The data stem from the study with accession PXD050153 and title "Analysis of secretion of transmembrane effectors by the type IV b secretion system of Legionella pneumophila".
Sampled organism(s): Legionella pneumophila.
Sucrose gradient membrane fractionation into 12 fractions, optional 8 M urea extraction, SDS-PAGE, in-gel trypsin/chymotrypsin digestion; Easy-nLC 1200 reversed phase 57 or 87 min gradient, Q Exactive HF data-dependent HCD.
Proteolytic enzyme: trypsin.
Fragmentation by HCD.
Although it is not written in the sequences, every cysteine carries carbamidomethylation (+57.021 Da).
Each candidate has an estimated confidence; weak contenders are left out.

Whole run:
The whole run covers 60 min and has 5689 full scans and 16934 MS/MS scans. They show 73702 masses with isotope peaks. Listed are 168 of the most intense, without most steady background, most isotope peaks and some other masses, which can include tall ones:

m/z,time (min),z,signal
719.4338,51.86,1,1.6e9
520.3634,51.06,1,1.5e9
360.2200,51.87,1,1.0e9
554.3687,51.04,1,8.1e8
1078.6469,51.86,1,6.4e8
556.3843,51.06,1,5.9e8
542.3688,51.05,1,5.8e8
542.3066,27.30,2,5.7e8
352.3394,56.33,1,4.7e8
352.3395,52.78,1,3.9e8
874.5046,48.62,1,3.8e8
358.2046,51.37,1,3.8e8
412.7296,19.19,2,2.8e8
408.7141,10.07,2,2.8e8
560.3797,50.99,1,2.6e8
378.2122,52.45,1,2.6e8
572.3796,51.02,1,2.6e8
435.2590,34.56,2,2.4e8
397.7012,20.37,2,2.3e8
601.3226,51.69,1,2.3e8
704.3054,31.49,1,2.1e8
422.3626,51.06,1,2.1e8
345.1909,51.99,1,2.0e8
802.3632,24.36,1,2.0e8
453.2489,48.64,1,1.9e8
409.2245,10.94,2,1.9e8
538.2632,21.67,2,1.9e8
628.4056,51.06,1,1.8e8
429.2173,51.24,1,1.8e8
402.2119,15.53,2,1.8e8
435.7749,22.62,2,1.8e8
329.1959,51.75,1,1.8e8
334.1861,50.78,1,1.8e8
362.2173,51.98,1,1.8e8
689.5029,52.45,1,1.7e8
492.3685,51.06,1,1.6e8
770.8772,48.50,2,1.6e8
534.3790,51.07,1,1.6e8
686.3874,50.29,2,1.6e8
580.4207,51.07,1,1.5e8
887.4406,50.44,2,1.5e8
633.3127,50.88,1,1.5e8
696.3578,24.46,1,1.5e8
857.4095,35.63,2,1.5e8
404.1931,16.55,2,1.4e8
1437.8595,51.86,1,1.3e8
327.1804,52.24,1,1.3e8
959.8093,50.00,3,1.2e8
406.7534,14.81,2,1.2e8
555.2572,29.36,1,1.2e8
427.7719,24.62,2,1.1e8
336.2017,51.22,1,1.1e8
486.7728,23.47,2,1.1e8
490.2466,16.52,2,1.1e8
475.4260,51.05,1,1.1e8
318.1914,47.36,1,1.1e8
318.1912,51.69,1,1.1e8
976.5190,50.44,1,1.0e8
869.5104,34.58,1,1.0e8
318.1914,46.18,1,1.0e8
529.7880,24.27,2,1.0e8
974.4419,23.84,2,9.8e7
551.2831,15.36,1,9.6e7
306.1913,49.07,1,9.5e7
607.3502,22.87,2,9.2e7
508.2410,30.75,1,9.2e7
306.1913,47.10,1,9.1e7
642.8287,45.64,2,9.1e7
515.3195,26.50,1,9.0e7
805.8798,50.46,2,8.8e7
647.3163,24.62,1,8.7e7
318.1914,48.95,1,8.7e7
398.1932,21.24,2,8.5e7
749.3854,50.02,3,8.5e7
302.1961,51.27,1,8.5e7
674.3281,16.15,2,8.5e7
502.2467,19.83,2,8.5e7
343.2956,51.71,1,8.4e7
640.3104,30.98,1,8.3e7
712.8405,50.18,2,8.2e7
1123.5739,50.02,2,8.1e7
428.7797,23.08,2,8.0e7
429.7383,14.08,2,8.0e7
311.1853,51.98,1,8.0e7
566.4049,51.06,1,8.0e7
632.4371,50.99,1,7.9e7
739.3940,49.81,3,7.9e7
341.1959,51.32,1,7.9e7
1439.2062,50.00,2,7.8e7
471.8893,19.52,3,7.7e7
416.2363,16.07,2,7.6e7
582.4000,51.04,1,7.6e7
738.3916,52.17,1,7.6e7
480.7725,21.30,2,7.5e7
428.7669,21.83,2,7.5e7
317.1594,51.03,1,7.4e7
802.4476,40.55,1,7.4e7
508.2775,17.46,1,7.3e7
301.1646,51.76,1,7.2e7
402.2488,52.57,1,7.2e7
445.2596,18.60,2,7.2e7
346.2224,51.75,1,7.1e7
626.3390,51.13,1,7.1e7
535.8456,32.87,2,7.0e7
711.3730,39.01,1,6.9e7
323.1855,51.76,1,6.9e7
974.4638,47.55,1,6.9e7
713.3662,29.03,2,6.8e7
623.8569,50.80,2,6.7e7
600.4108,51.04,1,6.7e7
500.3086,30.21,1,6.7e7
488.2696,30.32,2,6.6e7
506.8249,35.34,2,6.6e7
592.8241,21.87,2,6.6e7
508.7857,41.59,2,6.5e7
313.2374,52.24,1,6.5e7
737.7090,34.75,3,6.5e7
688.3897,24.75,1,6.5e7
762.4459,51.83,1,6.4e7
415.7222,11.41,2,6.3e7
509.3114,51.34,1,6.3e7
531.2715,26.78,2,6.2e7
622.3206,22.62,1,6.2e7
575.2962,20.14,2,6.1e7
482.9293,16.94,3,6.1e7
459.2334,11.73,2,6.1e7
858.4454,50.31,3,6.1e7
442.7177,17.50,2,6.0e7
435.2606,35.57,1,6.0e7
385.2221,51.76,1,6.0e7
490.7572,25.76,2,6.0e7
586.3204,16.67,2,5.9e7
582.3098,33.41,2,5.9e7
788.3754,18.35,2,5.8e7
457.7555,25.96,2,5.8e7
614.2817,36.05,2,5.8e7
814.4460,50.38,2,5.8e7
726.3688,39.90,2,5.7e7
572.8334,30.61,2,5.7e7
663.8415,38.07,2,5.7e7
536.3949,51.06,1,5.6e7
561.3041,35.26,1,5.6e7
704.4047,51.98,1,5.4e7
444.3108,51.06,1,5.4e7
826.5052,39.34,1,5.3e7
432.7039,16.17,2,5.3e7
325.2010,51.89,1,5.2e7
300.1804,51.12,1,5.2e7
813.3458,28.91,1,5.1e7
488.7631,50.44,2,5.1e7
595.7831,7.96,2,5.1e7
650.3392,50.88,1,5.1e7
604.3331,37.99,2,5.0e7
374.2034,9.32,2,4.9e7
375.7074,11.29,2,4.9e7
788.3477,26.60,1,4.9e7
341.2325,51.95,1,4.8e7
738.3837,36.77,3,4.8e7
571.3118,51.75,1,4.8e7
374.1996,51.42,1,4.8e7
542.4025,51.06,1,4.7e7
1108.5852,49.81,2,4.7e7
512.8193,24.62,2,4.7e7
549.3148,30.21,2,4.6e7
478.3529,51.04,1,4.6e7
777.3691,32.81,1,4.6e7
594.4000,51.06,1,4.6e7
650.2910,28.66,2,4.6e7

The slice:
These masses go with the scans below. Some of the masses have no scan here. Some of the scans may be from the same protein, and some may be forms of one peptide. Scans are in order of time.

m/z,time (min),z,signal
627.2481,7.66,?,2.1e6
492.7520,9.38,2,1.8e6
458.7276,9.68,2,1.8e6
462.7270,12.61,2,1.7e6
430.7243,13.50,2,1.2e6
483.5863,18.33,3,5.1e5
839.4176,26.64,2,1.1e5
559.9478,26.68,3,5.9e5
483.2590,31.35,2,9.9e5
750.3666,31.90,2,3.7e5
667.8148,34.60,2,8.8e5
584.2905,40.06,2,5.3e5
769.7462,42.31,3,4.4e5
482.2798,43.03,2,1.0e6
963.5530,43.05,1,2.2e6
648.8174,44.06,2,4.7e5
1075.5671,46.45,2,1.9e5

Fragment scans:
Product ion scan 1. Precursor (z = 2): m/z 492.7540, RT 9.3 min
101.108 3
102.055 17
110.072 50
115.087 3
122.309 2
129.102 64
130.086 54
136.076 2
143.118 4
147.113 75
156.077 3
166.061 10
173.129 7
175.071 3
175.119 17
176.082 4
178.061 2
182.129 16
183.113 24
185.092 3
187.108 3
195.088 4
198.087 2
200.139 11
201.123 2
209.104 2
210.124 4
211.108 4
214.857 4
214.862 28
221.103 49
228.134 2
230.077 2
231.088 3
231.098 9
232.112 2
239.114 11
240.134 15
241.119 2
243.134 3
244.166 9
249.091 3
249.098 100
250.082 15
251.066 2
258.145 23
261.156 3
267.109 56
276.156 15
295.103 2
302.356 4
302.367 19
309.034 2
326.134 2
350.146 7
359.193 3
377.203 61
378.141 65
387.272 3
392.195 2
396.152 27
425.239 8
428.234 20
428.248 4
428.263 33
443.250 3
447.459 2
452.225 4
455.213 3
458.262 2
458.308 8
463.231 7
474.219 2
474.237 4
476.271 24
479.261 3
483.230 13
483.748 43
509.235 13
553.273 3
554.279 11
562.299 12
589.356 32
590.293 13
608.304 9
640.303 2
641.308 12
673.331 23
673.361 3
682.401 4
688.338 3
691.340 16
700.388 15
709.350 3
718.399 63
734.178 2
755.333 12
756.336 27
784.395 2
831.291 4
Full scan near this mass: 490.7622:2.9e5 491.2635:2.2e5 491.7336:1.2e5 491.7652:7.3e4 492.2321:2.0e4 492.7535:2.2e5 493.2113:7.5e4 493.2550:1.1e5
Candidate peptides:
#1 EHELVTEK 99%
From: Polysaccharide ABC transporter, ATP binding protein (lpg0773, Q5ZXF8)
Fragment assignments: [(101.108, "K immonium"), (102.055, "a1"), (110.072, "H immonium"), (129.102, "y1-H2O"), (130.086, "y1-NH3"), (147.113, "y1"), (173.129, "int VT-CO"), (183.113, "int VT-H2O"), (201.123, "int VT"), (231.098, "int TE"), (239.114, "a2"), (243.134, "int EL"), (249.098, "b2-H2O"), (258.145, "y2-H2O"), (267.109, "b2"), (276.156, "y2"), (359.193, "y3-H2O"), (377.203, "y3"), (378.141, "b3-H2O"), (396.152, "b3"), (428.234, "y7++"), (443.250, "int ELVT"), (458.262, "y4-H2O"), (476.271, "y4"), (479.261, "int HELV"), (483.748, "p-H2O++"), (509.235, "b4"), (589.356, "y5"), (590.293, "b5-H2O"), (608.304, "b5"), (691.340, "b6-H2O"), (700.388, "y6-H2O"), (709.350, "b6"), (718.399, "y6")]

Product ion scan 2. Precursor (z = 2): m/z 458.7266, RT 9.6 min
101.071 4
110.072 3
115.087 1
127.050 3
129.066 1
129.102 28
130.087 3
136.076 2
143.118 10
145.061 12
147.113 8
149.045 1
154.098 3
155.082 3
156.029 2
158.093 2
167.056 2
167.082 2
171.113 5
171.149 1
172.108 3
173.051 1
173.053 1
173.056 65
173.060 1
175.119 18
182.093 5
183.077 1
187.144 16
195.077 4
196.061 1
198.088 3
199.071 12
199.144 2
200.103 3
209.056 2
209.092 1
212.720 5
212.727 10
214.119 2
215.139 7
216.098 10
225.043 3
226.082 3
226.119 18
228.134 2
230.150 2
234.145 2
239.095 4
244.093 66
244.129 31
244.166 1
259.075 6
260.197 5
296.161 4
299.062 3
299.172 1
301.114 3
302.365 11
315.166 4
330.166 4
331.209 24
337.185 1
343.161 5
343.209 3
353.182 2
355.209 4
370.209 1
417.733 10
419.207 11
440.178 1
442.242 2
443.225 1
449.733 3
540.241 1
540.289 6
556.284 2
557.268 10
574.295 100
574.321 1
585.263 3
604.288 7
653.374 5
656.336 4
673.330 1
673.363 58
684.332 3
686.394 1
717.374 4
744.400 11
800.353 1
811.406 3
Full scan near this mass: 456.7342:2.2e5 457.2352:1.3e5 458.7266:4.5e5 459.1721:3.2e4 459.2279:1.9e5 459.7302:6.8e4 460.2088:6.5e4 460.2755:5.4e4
Candidate peptides:
#1 DGAVNEGVR 98%
From: Polysaccharide ABC transporter, ATP binding protein (lpg0773, Q5ZXF8)
Fragment assignments: [(101.071, "int GA-CO"), (129.066, "int GA"), (143.118, "int AV-CO"), (145.061, "a2"), (158.093, "y1-NH3"), (171.113, "int AV"), (173.056, "b2"), (175.119, "y1"), (214.119, "int VN"), (216.098, "a3"), (226.082, "b3-H2O"), (228.134, "int GAV"), (244.093, "b3"), (301.114, "int NEG"), (315.166, "a4"), (331.209, "y3"), (337.185, "y6++"), (343.161, "b4"), (440.178, "b5-NH3"), (442.242, "y4-H2O"), (443.225, "y4-NH3"), (556.284, "y5-H2O"), (557.268, "y5-NH3"), (574.295, "y5"), (656.336, "y6-NH3"), (673.363, "y6"), (744.400, "y7")]

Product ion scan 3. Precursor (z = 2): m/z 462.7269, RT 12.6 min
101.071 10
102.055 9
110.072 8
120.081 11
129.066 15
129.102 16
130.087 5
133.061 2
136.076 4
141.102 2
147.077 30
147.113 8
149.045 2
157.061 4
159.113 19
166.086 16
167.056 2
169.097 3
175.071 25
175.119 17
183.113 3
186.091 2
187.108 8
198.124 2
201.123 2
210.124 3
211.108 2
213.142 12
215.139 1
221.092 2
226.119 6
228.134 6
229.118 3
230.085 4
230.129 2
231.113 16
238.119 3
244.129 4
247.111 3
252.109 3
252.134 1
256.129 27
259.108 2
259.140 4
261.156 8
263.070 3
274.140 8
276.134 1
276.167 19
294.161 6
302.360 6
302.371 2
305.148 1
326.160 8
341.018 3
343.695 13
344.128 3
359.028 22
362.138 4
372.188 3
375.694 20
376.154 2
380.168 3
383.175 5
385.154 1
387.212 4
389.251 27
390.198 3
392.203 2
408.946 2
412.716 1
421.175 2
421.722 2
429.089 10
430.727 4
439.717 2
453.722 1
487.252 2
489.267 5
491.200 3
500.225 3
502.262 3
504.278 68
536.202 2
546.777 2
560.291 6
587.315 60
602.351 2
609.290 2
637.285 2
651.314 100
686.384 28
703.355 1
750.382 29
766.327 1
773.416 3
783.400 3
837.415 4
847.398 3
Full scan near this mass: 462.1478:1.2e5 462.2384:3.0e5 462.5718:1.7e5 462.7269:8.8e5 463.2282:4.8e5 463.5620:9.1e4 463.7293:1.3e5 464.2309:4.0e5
Candidate peptides:
#1 SSVM[+15.9949]DITR 99%
From: Polysaccharide ABC transporter, ATP binding protein (lpg0773, Q5ZXF8)
Fragment assignments: [(147.077, "a2"), (157.061, "b2-H2O"), (159.113, "int SV-CO"), (169.097, "int SV-H2O"), (175.071, "b2"), (175.119, "y1"), (187.108, "int SV"), (201.123, "int DI-CO"), (215.139, "int IT"), (229.118, "int DI"), (244.129, "y4-NH3++"), (247.111, "int VM[+15.9949]"), (256.129, "b3-H2O"), (259.140, "y2-NH3"), (263.070, "int M[+15.9949]D"), (274.140, "b3"), (276.167, "y2"), (294.161, "y5-CH4SO++"), (326.160, "y5++"), (343.695, "y6-CH4SO++"), (362.138, "int VM[+15.9949]D"), (375.694, "y6++"), (376.154, "int M[+15.9949]DI"), (389.251, "y3"), (421.175, "b4"), (430.727, "p-CH4SO++"), (453.722, "p-H2O++"), (487.252, "y4-NH3"), (504.278, "y4"), (536.202, "b5"), (587.315, "y5-CH4SO"), (651.314, "y5"), (686.384, "y6-CH4SO"), (750.382, "y6"), (773.416, "y7-CH4SO"), (837.415, "y7")]

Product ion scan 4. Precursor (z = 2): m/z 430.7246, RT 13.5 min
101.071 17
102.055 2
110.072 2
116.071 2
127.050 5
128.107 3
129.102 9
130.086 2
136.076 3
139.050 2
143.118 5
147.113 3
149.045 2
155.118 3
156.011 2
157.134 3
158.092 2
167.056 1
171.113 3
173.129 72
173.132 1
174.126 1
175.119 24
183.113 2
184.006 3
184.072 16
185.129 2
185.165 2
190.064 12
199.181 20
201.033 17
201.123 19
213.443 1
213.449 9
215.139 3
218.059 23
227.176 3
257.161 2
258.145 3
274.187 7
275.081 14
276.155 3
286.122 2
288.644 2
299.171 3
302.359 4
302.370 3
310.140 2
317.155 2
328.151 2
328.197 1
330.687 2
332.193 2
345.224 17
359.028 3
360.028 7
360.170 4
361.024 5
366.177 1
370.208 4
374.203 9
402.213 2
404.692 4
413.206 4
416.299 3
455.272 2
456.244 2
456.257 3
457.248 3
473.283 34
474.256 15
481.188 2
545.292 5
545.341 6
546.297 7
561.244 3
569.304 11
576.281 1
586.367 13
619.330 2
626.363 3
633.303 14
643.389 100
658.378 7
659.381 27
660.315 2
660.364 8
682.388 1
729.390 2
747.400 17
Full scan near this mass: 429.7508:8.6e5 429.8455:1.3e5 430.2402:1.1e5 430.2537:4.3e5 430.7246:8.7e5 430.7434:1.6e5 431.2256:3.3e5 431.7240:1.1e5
Candidate peptides:
#1 GCGLQAVR 99%
From: Inner membrane protein AmpE (JBJ86_03340, A0AAN5PEY7)
Fragment assignments: [(101.071, "Q immonium"), (158.092, "y1-NH3"), (175.119, "y1"), (190.064, "a2"), (218.059, "b2"), (257.161, "y2-NH3"), (274.187, "y2"), (275.081, "b3"), (299.171, "int GLQ"), (328.197, "y3-NH3"), (345.224, "y3"), (370.208, "int GLQA"), (402.213, "y7++"), (455.272, "y4-H2O"), (456.257, "y4-NH3"), (473.283, "y4"), (586.367, "y5"), (626.363, "y6-NH3"), (643.389, "y6")]

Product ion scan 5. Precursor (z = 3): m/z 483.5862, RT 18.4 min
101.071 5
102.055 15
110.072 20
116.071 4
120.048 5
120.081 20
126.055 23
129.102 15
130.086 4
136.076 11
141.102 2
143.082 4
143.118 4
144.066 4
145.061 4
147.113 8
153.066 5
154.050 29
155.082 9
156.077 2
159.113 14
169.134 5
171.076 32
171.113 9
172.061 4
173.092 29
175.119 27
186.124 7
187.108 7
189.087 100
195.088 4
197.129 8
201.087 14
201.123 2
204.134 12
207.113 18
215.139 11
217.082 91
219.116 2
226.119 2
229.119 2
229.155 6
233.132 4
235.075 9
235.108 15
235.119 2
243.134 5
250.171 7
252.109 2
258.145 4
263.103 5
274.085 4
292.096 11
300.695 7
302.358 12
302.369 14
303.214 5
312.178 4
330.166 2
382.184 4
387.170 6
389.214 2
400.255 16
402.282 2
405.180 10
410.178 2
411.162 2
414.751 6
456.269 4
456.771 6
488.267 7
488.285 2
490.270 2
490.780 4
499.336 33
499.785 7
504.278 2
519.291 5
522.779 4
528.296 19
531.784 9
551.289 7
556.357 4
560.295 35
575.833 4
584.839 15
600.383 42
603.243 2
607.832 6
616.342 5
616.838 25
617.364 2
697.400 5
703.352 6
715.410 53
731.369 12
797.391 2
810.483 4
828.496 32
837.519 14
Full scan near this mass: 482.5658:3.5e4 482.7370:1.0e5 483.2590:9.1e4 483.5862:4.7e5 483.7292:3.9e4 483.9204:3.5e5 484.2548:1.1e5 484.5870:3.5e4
Candidate peptides:
#1 SELGSM[+15.9949]IDTPVKR 99%
From: Polysaccharide ABC transporter, ATP binding protein (lpg0773, Q5ZXF8)
Fragment assignments: [(102.055, "E immonium"), (143.118, "int LG-CO"), (145.061, "int GS"), (169.134, "int PV-CO"), (171.113, "int LG"), (175.119, "y1"), (189.087, "a2"), (197.129, "int PV"), (201.123, "int ID-CO"), (215.139, "int EL-CO"), (217.082, "b2"), (229.119, "int ID"), (235.075, "int SM[+15.9949]"), (243.134, "int EL"), (250.171, "y4++"), (258.145, "int LGS"), (274.085, "int GSM[+15.9949]-H2O"), (292.096, "int GSM[+15.9949]"), (300.695, "y5++"), (303.214, "y2"), (330.166, "b3"), (402.282, "y3"), (405.180, "int LGSM[+15.9949]"), (414.751, "y7++"), (456.269, "y8-CH4SO++"), (488.267, "y8++"), (499.336, "y4"), (499.785, "y9-CH4SO++"), (522.779, "y9-H2O++"), (528.296, "y10-CH4SO++"), (531.784, "y9++"), (551.289, "y10-H2O++"), (560.295, "y10++"), (584.839, "y11-CH4SO++"), (600.383, "y5"), (603.243, "b6-H2O"), (607.832, "y11-H2O++"), (616.838, "y11++"), (697.400, "y6-H2O"), (715.410, "y6"), (810.483, "y7-H2O"), (828.496, "y7")]

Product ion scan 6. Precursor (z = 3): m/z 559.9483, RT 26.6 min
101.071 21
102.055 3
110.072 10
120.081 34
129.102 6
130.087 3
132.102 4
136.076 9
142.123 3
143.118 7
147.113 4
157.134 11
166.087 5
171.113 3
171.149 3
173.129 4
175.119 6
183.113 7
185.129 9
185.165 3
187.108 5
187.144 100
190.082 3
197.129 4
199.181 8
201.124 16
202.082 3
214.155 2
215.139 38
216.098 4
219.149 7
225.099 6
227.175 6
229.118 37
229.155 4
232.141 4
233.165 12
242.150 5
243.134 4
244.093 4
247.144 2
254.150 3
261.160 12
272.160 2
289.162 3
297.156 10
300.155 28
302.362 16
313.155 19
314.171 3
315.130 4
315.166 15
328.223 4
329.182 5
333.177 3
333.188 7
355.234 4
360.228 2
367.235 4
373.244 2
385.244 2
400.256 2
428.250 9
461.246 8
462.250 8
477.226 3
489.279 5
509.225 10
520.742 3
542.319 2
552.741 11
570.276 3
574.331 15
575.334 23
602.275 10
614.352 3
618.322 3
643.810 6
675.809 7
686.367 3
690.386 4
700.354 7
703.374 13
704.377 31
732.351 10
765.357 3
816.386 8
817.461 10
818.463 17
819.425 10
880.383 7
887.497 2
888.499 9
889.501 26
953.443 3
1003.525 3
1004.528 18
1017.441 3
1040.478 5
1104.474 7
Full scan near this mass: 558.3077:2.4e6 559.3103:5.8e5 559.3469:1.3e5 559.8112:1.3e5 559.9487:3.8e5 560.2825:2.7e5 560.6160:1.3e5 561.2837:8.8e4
Candidate peptides:
#1 TLLFVSHDM[+15.9949]ETVNR 99%
From: Polysaccharide ABC transporter, ATP binding protein (lpg0773, Q5ZXF8)
Fragment assignments: [(102.055, "E immonium"), (110.072, "H immonium"), (120.081, "F immonium"), (175.119, "y1"), (187.144, "a2"), (197.129, "b2-H2O"), (215.139, "b2"), (289.162, "y2"), (297.156, "int TVN-H2O"), (315.166, "int TVN"), (328.223, "b3"), (360.228, "int LFV"), (477.226, "y8-CH4SO++"), (489.279, "y4"), (509.225, "y8++"), (520.742, "y9-CH4SO++"), (552.741, "y9++"), (570.276, "y10-CH4SO++"), (602.275, "y10++"), (618.322, "y5"), (643.810, "y11-CH4SO++"), (675.809, "y11++"), (700.354, "y12-CH4SO++"), (732.351, "y12++"), (765.357, "y6"), (816.386, "y7-CH4SO"), (880.383, "y7"), (953.443, "y8-CH4SO"), (1017.441, "y8"), (1040.478, "y9-CH4SO"), (1104.474, "y9")]

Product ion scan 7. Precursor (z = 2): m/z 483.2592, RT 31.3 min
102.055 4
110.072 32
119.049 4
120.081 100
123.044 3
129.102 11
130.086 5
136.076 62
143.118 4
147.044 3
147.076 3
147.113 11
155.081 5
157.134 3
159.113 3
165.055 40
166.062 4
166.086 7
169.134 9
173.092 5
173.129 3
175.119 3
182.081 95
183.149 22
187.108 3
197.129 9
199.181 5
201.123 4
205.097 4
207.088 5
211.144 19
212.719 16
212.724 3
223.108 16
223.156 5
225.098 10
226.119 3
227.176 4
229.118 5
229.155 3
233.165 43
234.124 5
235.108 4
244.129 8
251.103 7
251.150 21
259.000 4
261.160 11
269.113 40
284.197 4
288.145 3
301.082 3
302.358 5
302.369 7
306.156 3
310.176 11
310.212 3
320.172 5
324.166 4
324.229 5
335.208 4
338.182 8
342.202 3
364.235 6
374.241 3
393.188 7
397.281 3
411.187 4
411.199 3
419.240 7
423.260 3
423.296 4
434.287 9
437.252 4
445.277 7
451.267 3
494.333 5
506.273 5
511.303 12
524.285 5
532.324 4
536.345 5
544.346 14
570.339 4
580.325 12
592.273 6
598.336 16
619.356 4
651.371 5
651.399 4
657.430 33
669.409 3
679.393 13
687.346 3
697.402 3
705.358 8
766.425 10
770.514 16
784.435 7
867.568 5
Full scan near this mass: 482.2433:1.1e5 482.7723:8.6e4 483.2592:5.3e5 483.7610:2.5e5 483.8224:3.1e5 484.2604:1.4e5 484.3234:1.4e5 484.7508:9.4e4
Candidate peptides:
#1 FLIHSVSY 98%
From: Inner membrane protein AmpE (JBJ86_03340, A0AAN5PEY7)
Fragment assignments: [(110.072, "H immonium"), (120.081, "F immonium"), (136.076, "Y immonium"), (159.113, "int SV-CO"), (182.081, "y1"), (187.108, "int SV"), (199.181, "int LI-CO"), (207.088, "int HS-H2O"), (223.156, "int IH-CO"), (225.098, "int HS"), (227.176, "int LI"), (233.165, "a2"), (251.103, "y2-H2O"), (251.150, "int IH"), (261.160, "b2"), (269.113, "y2"), (306.156, "int HSV-H2O"), (320.172, "int IHS-H2O"), (324.166, "int HSV"), (338.182, "int IHS"), (364.235, "int LIH"), (374.241, "b3"), (411.199, "int HSVS"), (437.252, "int IHSV"), (451.267, "int LIHS"), (511.303, "b4"), (570.339, "a5"), (580.325, "b5-H2O"), (592.273, "y5"), (598.336, "b5"), (669.409, "a6"), (679.393, "b6-H2O"), (687.346, "y6-H2O"), (697.402, "b6"), (705.358, "y6"), (766.425, "b7-H2O"), (784.435, "b7")]

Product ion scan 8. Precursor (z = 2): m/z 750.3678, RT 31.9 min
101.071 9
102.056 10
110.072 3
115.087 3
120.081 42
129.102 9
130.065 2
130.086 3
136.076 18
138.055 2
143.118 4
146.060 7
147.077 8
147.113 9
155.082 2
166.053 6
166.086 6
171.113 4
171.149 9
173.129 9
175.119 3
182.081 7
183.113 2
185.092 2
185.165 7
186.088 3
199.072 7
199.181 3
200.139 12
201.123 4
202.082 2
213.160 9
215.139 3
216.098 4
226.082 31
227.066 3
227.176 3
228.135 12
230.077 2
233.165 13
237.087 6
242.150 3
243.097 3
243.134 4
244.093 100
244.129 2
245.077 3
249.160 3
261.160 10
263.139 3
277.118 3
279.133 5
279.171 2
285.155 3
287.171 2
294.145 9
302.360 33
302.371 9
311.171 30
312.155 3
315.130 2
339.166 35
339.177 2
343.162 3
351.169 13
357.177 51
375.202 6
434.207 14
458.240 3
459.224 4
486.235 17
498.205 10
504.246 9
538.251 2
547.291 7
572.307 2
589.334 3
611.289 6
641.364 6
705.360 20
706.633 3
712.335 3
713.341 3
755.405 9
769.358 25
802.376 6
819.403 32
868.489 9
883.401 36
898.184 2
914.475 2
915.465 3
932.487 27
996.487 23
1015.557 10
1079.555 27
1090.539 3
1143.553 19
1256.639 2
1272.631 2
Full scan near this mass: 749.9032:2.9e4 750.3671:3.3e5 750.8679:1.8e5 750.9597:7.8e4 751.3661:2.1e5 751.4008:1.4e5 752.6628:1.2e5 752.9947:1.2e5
Candidate peptides:
#1 ENIFLNGTIM[+15.9949]GM[+15.9949]K 99%
From: Polysaccharide ABC transporter, ATP binding protein (lpg0773, Q5ZXF8)
Fragment assignments: [(102.056, "a1"), (120.081, "F immonium"), (129.102, "y1-H2O"), (130.086, "y1-NH3"), (147.113, "y1"), (200.139, "int NI-CO"), (215.139, "int TI"), (216.098, "a2"), (226.082, "b2-H2O"), (227.066, "b2-NH3"), (228.135, "int NI"), (233.165, "int IF-CO"), (244.093, "b2"), (261.160, "int IF"), (277.118, "y2-NH3"), (285.155, "int LNG"), (287.171, "y3-CH4SO"), (294.145, "y2"), (339.166, "b3-H2O"), (351.169, "y3"), (357.177, "b3"), (375.202, "int NIF"), (434.207, "y4-CH4SO"), (486.235, "b4-H2O"), (498.205, "y4"), (504.246, "b4"), (547.291, "y5-CH4SO"), (611.289, "y5"), (705.360, "y7-CH4SO"), (712.335, "y6"), (769.358, "y7"), (819.403, "y8-CH4SO"), (883.401, "y8"), (932.487, "y9-CH4SO"), (996.487, "y9"), (1079.555, "y10-CH4SO"), (1143.553, "y10"), (1256.639, "y11")]

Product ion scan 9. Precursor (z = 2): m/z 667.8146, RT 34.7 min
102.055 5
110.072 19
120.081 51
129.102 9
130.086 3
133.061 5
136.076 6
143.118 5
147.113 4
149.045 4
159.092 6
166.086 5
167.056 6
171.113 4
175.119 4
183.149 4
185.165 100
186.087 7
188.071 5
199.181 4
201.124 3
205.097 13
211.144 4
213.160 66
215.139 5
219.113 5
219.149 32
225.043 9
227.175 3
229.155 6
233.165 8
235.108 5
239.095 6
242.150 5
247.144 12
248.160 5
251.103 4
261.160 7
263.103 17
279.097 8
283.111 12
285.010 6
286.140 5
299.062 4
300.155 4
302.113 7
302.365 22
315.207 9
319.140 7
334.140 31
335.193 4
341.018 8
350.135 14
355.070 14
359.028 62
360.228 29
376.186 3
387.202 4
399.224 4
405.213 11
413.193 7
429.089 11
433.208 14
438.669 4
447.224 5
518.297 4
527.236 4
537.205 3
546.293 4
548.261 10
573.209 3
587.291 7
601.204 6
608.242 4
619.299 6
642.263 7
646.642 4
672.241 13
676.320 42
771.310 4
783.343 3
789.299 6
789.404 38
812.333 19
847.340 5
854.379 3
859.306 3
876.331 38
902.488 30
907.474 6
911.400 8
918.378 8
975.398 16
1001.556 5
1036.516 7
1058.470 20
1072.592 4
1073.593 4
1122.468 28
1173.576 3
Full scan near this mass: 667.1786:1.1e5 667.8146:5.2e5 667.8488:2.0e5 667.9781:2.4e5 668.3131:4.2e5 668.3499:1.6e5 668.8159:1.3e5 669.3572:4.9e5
Candidate peptides:
#1 VIFVSM[+15.9949]DNHAW 99%
From: Polysaccharide ABC transporter, ATP binding protein (lpg0773, Q5ZXF8)
Fragment assignments: [(110.072, "H immonium"), (120.081, "F immonium"), (159.092, "W immonium"), (185.165, "a2"), (205.097, "y1"), (213.160, "b2"), (360.228, "b3"), (413.193, "y3"), (438.669, "y7++"), (527.236, "y4"), (642.263, "y5"), (789.299, "y6"), (812.333, "y7-CH4SO"), (859.306, "y7-NH3"), (876.331, "y7"), (911.400, "y8-CH4SO"), (975.398, "y8"), (1058.470, "y9-CH4SO"), (1122.468, "y9")]

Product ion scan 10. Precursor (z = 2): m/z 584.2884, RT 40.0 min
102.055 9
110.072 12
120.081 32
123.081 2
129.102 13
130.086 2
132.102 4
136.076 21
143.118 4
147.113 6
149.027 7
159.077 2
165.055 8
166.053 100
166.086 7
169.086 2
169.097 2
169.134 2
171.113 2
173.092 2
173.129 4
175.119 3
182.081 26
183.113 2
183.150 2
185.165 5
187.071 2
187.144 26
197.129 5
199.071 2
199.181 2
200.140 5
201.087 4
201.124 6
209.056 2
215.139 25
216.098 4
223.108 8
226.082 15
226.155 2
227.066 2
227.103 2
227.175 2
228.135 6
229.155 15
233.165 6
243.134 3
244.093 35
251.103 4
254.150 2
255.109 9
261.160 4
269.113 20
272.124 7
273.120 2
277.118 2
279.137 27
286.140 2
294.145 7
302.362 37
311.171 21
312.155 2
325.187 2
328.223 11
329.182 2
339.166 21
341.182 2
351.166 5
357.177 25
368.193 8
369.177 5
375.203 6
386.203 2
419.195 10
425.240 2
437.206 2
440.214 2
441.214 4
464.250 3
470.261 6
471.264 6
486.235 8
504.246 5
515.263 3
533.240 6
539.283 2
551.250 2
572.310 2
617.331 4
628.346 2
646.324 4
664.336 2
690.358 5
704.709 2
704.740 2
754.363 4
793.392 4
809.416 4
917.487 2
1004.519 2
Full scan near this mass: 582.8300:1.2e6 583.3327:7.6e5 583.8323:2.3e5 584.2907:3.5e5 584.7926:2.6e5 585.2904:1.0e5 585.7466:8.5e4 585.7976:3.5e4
Relative to scan 8, this peptide measures about 332.16 Da lighter. Recurring here: scan 8's b2, b3 and b4. Moved by the same mass: that scan's y5 to 279.137 (y2 here), y7 to 437.206 (y4 here), y8 to 551.250 (y5 here), y9 to 664.336 (y6 here).
Candidate peptides:
#1 ENIFLNGTIM[+15.9949] 99%
From: Polysaccharide ABC transporter, ATP binding protein (lpg0773, Q5ZXF8)
Fragment assignments: [(102.055, "a1"), (120.081, "F immonium"), (159.077, "int GT"), (166.053, "y1"), (200.140, "int NI-CO"), (215.139, "y2-CH4SO"), (216.098, "a2"), (226.082, "b2-H2O"), (227.066, "b2-NH3"), (228.135, "int NI"), (233.165, "int IF-CO"), (244.093, "b2"), (255.109, "int NGT-H2O"), (261.160, "int IF"), (273.120, "int NGT"), (279.137, "y2"), (329.182, "a3"), (339.166, "b3-H2O"), (357.177, "b3"), (375.203, "int NIF"), (386.203, "int LNGT"), (419.195, "y4-H2O"), (437.206, "y4"), (486.235, "b4-H2O"), (504.246, "b4"), (533.240, "y5-H2O"), (551.250, "y5"), (617.331, "b5"), (646.324, "y6-H2O"), (664.336, "y6"), (793.392, "y7-H2O")]

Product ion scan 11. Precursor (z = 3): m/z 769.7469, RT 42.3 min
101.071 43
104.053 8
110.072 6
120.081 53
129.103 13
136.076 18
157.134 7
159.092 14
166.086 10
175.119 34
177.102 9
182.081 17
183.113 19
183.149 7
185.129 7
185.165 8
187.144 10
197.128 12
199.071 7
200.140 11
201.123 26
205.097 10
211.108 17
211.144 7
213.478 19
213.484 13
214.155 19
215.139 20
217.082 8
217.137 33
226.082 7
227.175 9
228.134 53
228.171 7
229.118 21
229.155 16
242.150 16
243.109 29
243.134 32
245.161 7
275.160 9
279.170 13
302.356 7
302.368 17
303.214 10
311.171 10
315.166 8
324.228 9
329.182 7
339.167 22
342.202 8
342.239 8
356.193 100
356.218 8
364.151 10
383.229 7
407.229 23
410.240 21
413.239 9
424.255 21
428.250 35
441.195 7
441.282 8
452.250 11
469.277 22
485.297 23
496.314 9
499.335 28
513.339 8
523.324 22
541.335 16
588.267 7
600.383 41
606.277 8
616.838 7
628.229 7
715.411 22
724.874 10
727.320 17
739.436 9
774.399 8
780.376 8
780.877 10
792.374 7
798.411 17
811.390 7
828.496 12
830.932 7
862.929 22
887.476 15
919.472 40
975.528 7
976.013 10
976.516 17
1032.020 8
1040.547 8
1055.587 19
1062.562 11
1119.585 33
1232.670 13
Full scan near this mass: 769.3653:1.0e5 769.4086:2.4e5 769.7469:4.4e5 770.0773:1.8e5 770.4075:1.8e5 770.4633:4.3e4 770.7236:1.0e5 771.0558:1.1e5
Candidate peptides:
#1 LNQIIEFSELGSM[+15.9949]IDTPVKR via the M+1 peak 90%
From: Polysaccharide ABC transporter, ATP binding protein (lpg0773, Q5ZXF8)
Fragment assignments: [(101.071, "Q immonium"), (104.053, "M immonium"), (120.081, "F immonium"), (175.119, "y1"), (200.140, "a2"), (211.108, "b2-NH3"), (228.134, "b2"), (303.214, "y2"), (339.167, "b3-NH3"), (356.193, "b3"), (356.218, "int IIE"), (364.151, "int EFS"), (441.282, "a4"), (452.250, "b4-NH3"), (469.277, "b4"), (499.335, "y4"), (600.383, "y5"), (616.838, "y11++"), (715.411, "y6"), (724.874, "y13++"), (798.411, "y14++"), (828.496, "y7"), (830.932, "y15-CH4SO++"), (862.929, "y15++"), (887.476, "y16-CH4SO++"), (919.472, "y16++"), (975.528, "y8"), (976.013, "y17++"), (976.516, "y17++ isotope"), (1055.587, "y10-CH4SO"), (1062.562, "y9"), (1119.585, "y10"), (1232.670, "y11")]

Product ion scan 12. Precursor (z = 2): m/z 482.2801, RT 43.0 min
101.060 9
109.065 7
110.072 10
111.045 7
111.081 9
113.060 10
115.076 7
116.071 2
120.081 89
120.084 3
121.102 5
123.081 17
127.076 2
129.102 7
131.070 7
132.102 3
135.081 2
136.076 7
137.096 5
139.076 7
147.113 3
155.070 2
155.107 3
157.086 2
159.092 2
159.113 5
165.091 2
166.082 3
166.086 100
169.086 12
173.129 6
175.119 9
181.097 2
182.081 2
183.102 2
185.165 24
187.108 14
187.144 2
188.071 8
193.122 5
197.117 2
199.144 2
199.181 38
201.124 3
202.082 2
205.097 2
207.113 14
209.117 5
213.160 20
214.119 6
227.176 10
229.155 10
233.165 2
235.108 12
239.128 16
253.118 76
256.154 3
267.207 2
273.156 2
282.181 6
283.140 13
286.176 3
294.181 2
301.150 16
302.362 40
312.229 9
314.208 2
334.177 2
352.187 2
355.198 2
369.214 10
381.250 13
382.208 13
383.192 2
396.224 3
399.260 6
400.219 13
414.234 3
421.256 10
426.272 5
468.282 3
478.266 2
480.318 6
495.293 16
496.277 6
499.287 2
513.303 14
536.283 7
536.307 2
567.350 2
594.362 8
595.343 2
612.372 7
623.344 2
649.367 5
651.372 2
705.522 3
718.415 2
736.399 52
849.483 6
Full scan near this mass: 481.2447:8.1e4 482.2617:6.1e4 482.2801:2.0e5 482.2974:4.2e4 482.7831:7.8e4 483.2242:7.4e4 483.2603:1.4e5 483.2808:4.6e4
Candidate peptides:
#1 LVVNSVVSF 99%
From: Polysaccharide ABC transporter, ATP binding protein (lpg0773, Q5ZXF8)
Fragment assignments: [(120.081, "F immonium"), (159.113, "int SV-CO"), (166.086, "y1"), (185.165, "a2"), (187.108, "int SV"), (199.144, "int VV"), (202.082, "int NS"), (213.160, "b2"), (214.119, "int VN"), (235.108, "y2-H2O"), (253.118, "y2"), (283.140, "int VNS-H2O"), (286.176, "int SVV"), (301.150, "int VNS"), (312.229, "b3"), (334.177, "y3-H2O"), (352.187, "y3"), (400.219, "int VVNS"), (426.272, "b4"), (495.293, "b5-H2O"), (496.277, "b5-NH3"), (513.303, "b5"), (594.362, "b6-H2O"), (595.343, "b6-NH3"), (612.372, "b6")]

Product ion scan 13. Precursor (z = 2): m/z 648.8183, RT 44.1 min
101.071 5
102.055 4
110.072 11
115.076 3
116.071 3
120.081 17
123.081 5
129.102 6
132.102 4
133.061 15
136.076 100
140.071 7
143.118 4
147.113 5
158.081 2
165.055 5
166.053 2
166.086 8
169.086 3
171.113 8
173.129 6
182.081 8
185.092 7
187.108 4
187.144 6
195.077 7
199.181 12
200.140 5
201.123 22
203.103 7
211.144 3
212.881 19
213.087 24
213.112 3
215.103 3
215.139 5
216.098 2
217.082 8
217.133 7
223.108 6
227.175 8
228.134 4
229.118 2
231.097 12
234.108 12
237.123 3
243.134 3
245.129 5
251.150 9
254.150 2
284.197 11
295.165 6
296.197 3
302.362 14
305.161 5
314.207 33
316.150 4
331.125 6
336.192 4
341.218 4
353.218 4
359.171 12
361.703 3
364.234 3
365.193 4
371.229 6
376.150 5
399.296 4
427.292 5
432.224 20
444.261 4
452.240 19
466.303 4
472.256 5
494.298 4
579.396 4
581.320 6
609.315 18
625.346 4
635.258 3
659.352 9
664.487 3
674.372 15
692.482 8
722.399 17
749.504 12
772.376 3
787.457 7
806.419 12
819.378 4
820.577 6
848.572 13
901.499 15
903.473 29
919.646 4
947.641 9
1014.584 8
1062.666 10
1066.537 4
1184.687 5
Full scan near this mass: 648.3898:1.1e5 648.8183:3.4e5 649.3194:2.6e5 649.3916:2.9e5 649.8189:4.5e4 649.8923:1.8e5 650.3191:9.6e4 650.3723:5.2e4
Candidate peptides:
#1 ETYPFNIHLY 99%
From: Polysaccharide ABC transporter, ATP binding protein (lpg0773, Q5ZXF8)
Fragment assignments: [(102.055, "a1"), (110.072, "H immonium"), (120.081, "F immonium"), (136.076, "Y immonium"), (182.081, "y1"), (203.103, "a2"), (213.087, "b2-H2O"), (231.097, "b2"), (295.165, "y2"), (359.171, "int PFN"), (364.234, "int IHL"), (365.193, "int NIH"), (376.150, "b3-H2O"), (432.224, "y3"), (452.240, "y7++"), (472.256, "int PFNI"), (609.315, "int PFNIH"), (659.352, "y5"), (722.399, "int PFNIHL"), (806.419, "y6"), (903.473, "y7"), (1066.537, "y8")]

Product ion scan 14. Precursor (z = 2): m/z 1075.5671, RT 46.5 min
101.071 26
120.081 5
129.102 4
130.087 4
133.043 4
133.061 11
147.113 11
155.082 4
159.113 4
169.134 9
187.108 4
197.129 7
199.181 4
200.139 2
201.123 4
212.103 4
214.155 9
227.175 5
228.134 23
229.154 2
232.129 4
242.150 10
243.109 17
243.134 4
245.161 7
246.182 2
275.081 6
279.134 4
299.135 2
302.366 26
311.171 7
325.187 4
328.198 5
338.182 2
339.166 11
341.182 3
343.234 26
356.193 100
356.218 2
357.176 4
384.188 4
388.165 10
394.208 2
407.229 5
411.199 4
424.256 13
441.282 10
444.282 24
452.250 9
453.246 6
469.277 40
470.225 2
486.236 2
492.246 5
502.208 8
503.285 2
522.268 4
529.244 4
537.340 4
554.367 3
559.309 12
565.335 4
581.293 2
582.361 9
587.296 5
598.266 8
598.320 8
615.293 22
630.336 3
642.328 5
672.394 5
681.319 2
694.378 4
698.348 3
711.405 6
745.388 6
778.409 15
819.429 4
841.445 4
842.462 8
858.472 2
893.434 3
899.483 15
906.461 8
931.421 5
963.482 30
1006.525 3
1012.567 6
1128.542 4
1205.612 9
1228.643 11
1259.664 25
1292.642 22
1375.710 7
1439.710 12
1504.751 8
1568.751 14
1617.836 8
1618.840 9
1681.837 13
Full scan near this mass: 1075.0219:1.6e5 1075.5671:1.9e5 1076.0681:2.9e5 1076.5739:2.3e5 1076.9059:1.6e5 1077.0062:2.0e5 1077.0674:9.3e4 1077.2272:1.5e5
Candidate peptides:
#1 LNQIIEFSELGSM[+15.9949]IDTPVK 90%
From: Polysaccharide ABC transporter, ATP binding protein (lpg0773, Q5ZXF8)
Fragment assignments: [(101.071, "Q immonium"), (120.081, "F immonium"), (129.102, "y1-H2O"), (130.087, "y1-NH3"), (147.113, "y1"), (169.134, "int PV-CO"), (197.129, "int PV"), (199.181, "int II-CO"), (200.139, "a2"), (214.155, "int QI-CO"), (227.175, "int II"), (228.134, "b2"), (229.154, "y2-NH3"), (242.150, "int QI"), (243.109, "int NQ"), (243.134, "int IE"), (246.182, "y2"), (328.198, "a3"), (338.182, "b3-H2O"), (339.166, "b3-NH3"), (343.234, "y3"), (356.193, "b3"), (356.218, "int IIE"), (441.282, "a4"), (444.282, "y4"), (452.250, "b4-NH3"), (469.277, "b4"), (503.285, "int IIEF"), (554.367, "a5"), (559.309, "y5"), (565.335, "b5-NH3"), (582.361, "b5"), (672.394, "y6"), (694.378, "b6-NH3"), (711.405, "b6"), (819.429, "y7"), (841.445, "b7-NH3"), (842.462, "y8-CH4SO"), (858.472, "b7"), (899.483, "y9-CH4SO"), (906.461, "y8"), (963.482, "y9"), (1012.567, "y10-CH4SO"), (1205.612, "y11"), (1228.643, "y12-CH4SO"), (1292.642, "y12"), (1375.710, "y13-CH4SO"), (1439.710, "y13"), (1504.751, "y14-CH4SO"), (1568.751, "y14"), (1617.836, "y15-CH4SO"), (1618.840, "y15-CH4SO isotope"), (1681.837, "y15")]

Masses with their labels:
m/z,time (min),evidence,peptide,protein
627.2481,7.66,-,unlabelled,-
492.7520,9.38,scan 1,EHELVTEK,"Polysaccharide ABC transporter, ATP binding protein (Q5ZXF8)"
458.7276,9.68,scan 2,DGAVNEGVR,"Polysaccharide ABC transporter, ATP binding protein (Q5ZXF8)"
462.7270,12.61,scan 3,SSVM[+15.9949]DITR,"Polysaccharide ABC transporter, ATP binding protein (Q5ZXF8)"
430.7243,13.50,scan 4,GCGLQAVR,Inner membrane protein AmpE (A0AAN5PEY7)
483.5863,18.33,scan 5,SELGSM[+15.9949]IDTPVKR,"Polysaccharide ABC transporter, ATP binding protein (Q5ZXF8)"
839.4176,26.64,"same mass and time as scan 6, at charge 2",TLLFVSHDM[+15.9949]ETVNR,"Polysaccharide ABC transporter, ATP binding protein (Q5ZXF8)"
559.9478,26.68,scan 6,TLLFVSHDM[+15.9949]ETVNR,"Polysaccharide ABC transporter, ATP binding protein (Q5ZXF8)"
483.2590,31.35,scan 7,FLIHSVSY,Inner membrane protein AmpE (A0AAN5PEY7)
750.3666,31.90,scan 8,ENIFLNGTIM[+15.9949]GM[+15.9949]K,"Polysaccharide ABC transporter, ATP binding protein (Q5ZXF8)"
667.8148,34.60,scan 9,VIFVSM[+15.9949]DNHAW,"Polysaccharide ABC transporter, ATP binding protein (Q5ZXF8)"
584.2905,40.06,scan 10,ENIFLNGTIM[+15.9949],"Polysaccharide ABC transporter, ATP binding protein (Q5ZXF8)"
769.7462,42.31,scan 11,LNQIIEFSELGSM[+15.9949]IDTPVKR via the M+1 peak,"Polysaccharide ABC transporter, ATP binding protein (Q5ZXF8)"
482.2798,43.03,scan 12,LVVNSVVSF,"Polysaccharide ABC transporter, ATP binding protein (Q5ZXF8)"
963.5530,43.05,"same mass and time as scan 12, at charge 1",LVVNSVVSF,"Polysaccharide ABC transporter, ATP binding protein (Q5ZXF8)"
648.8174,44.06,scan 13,ETYPFNIHLY,"Polysaccharide ABC transporter, ATP binding protein (Q5ZXF8)"
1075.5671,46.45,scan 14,LNQIIEFSELGSM[+15.9949]IDTPVK,"Polysaccharide ABC transporter, ATP binding protein (Q5ZXF8)"

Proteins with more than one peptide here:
- Scans 1, 2, 3, 5, 6, 8, 9, 10, 11, 12, 13 and 14: 12 peptides of Polysaccharide ABC transporter, ATP binding protein (lpg0773, Q5ZXF8). These scans cover residues 145-157, 165-184, 236-249, 276-283, 345-354, 362-372, 415-423, 427-435 and 467-474 of its 474 residues.
- Scans 4 and 7: 2 peptides of Inner membrane protein AmpE (JBJ86_03340, A0AAN5PEY7). These scans cover residues 24-31 and 216-223 of its 259 residues.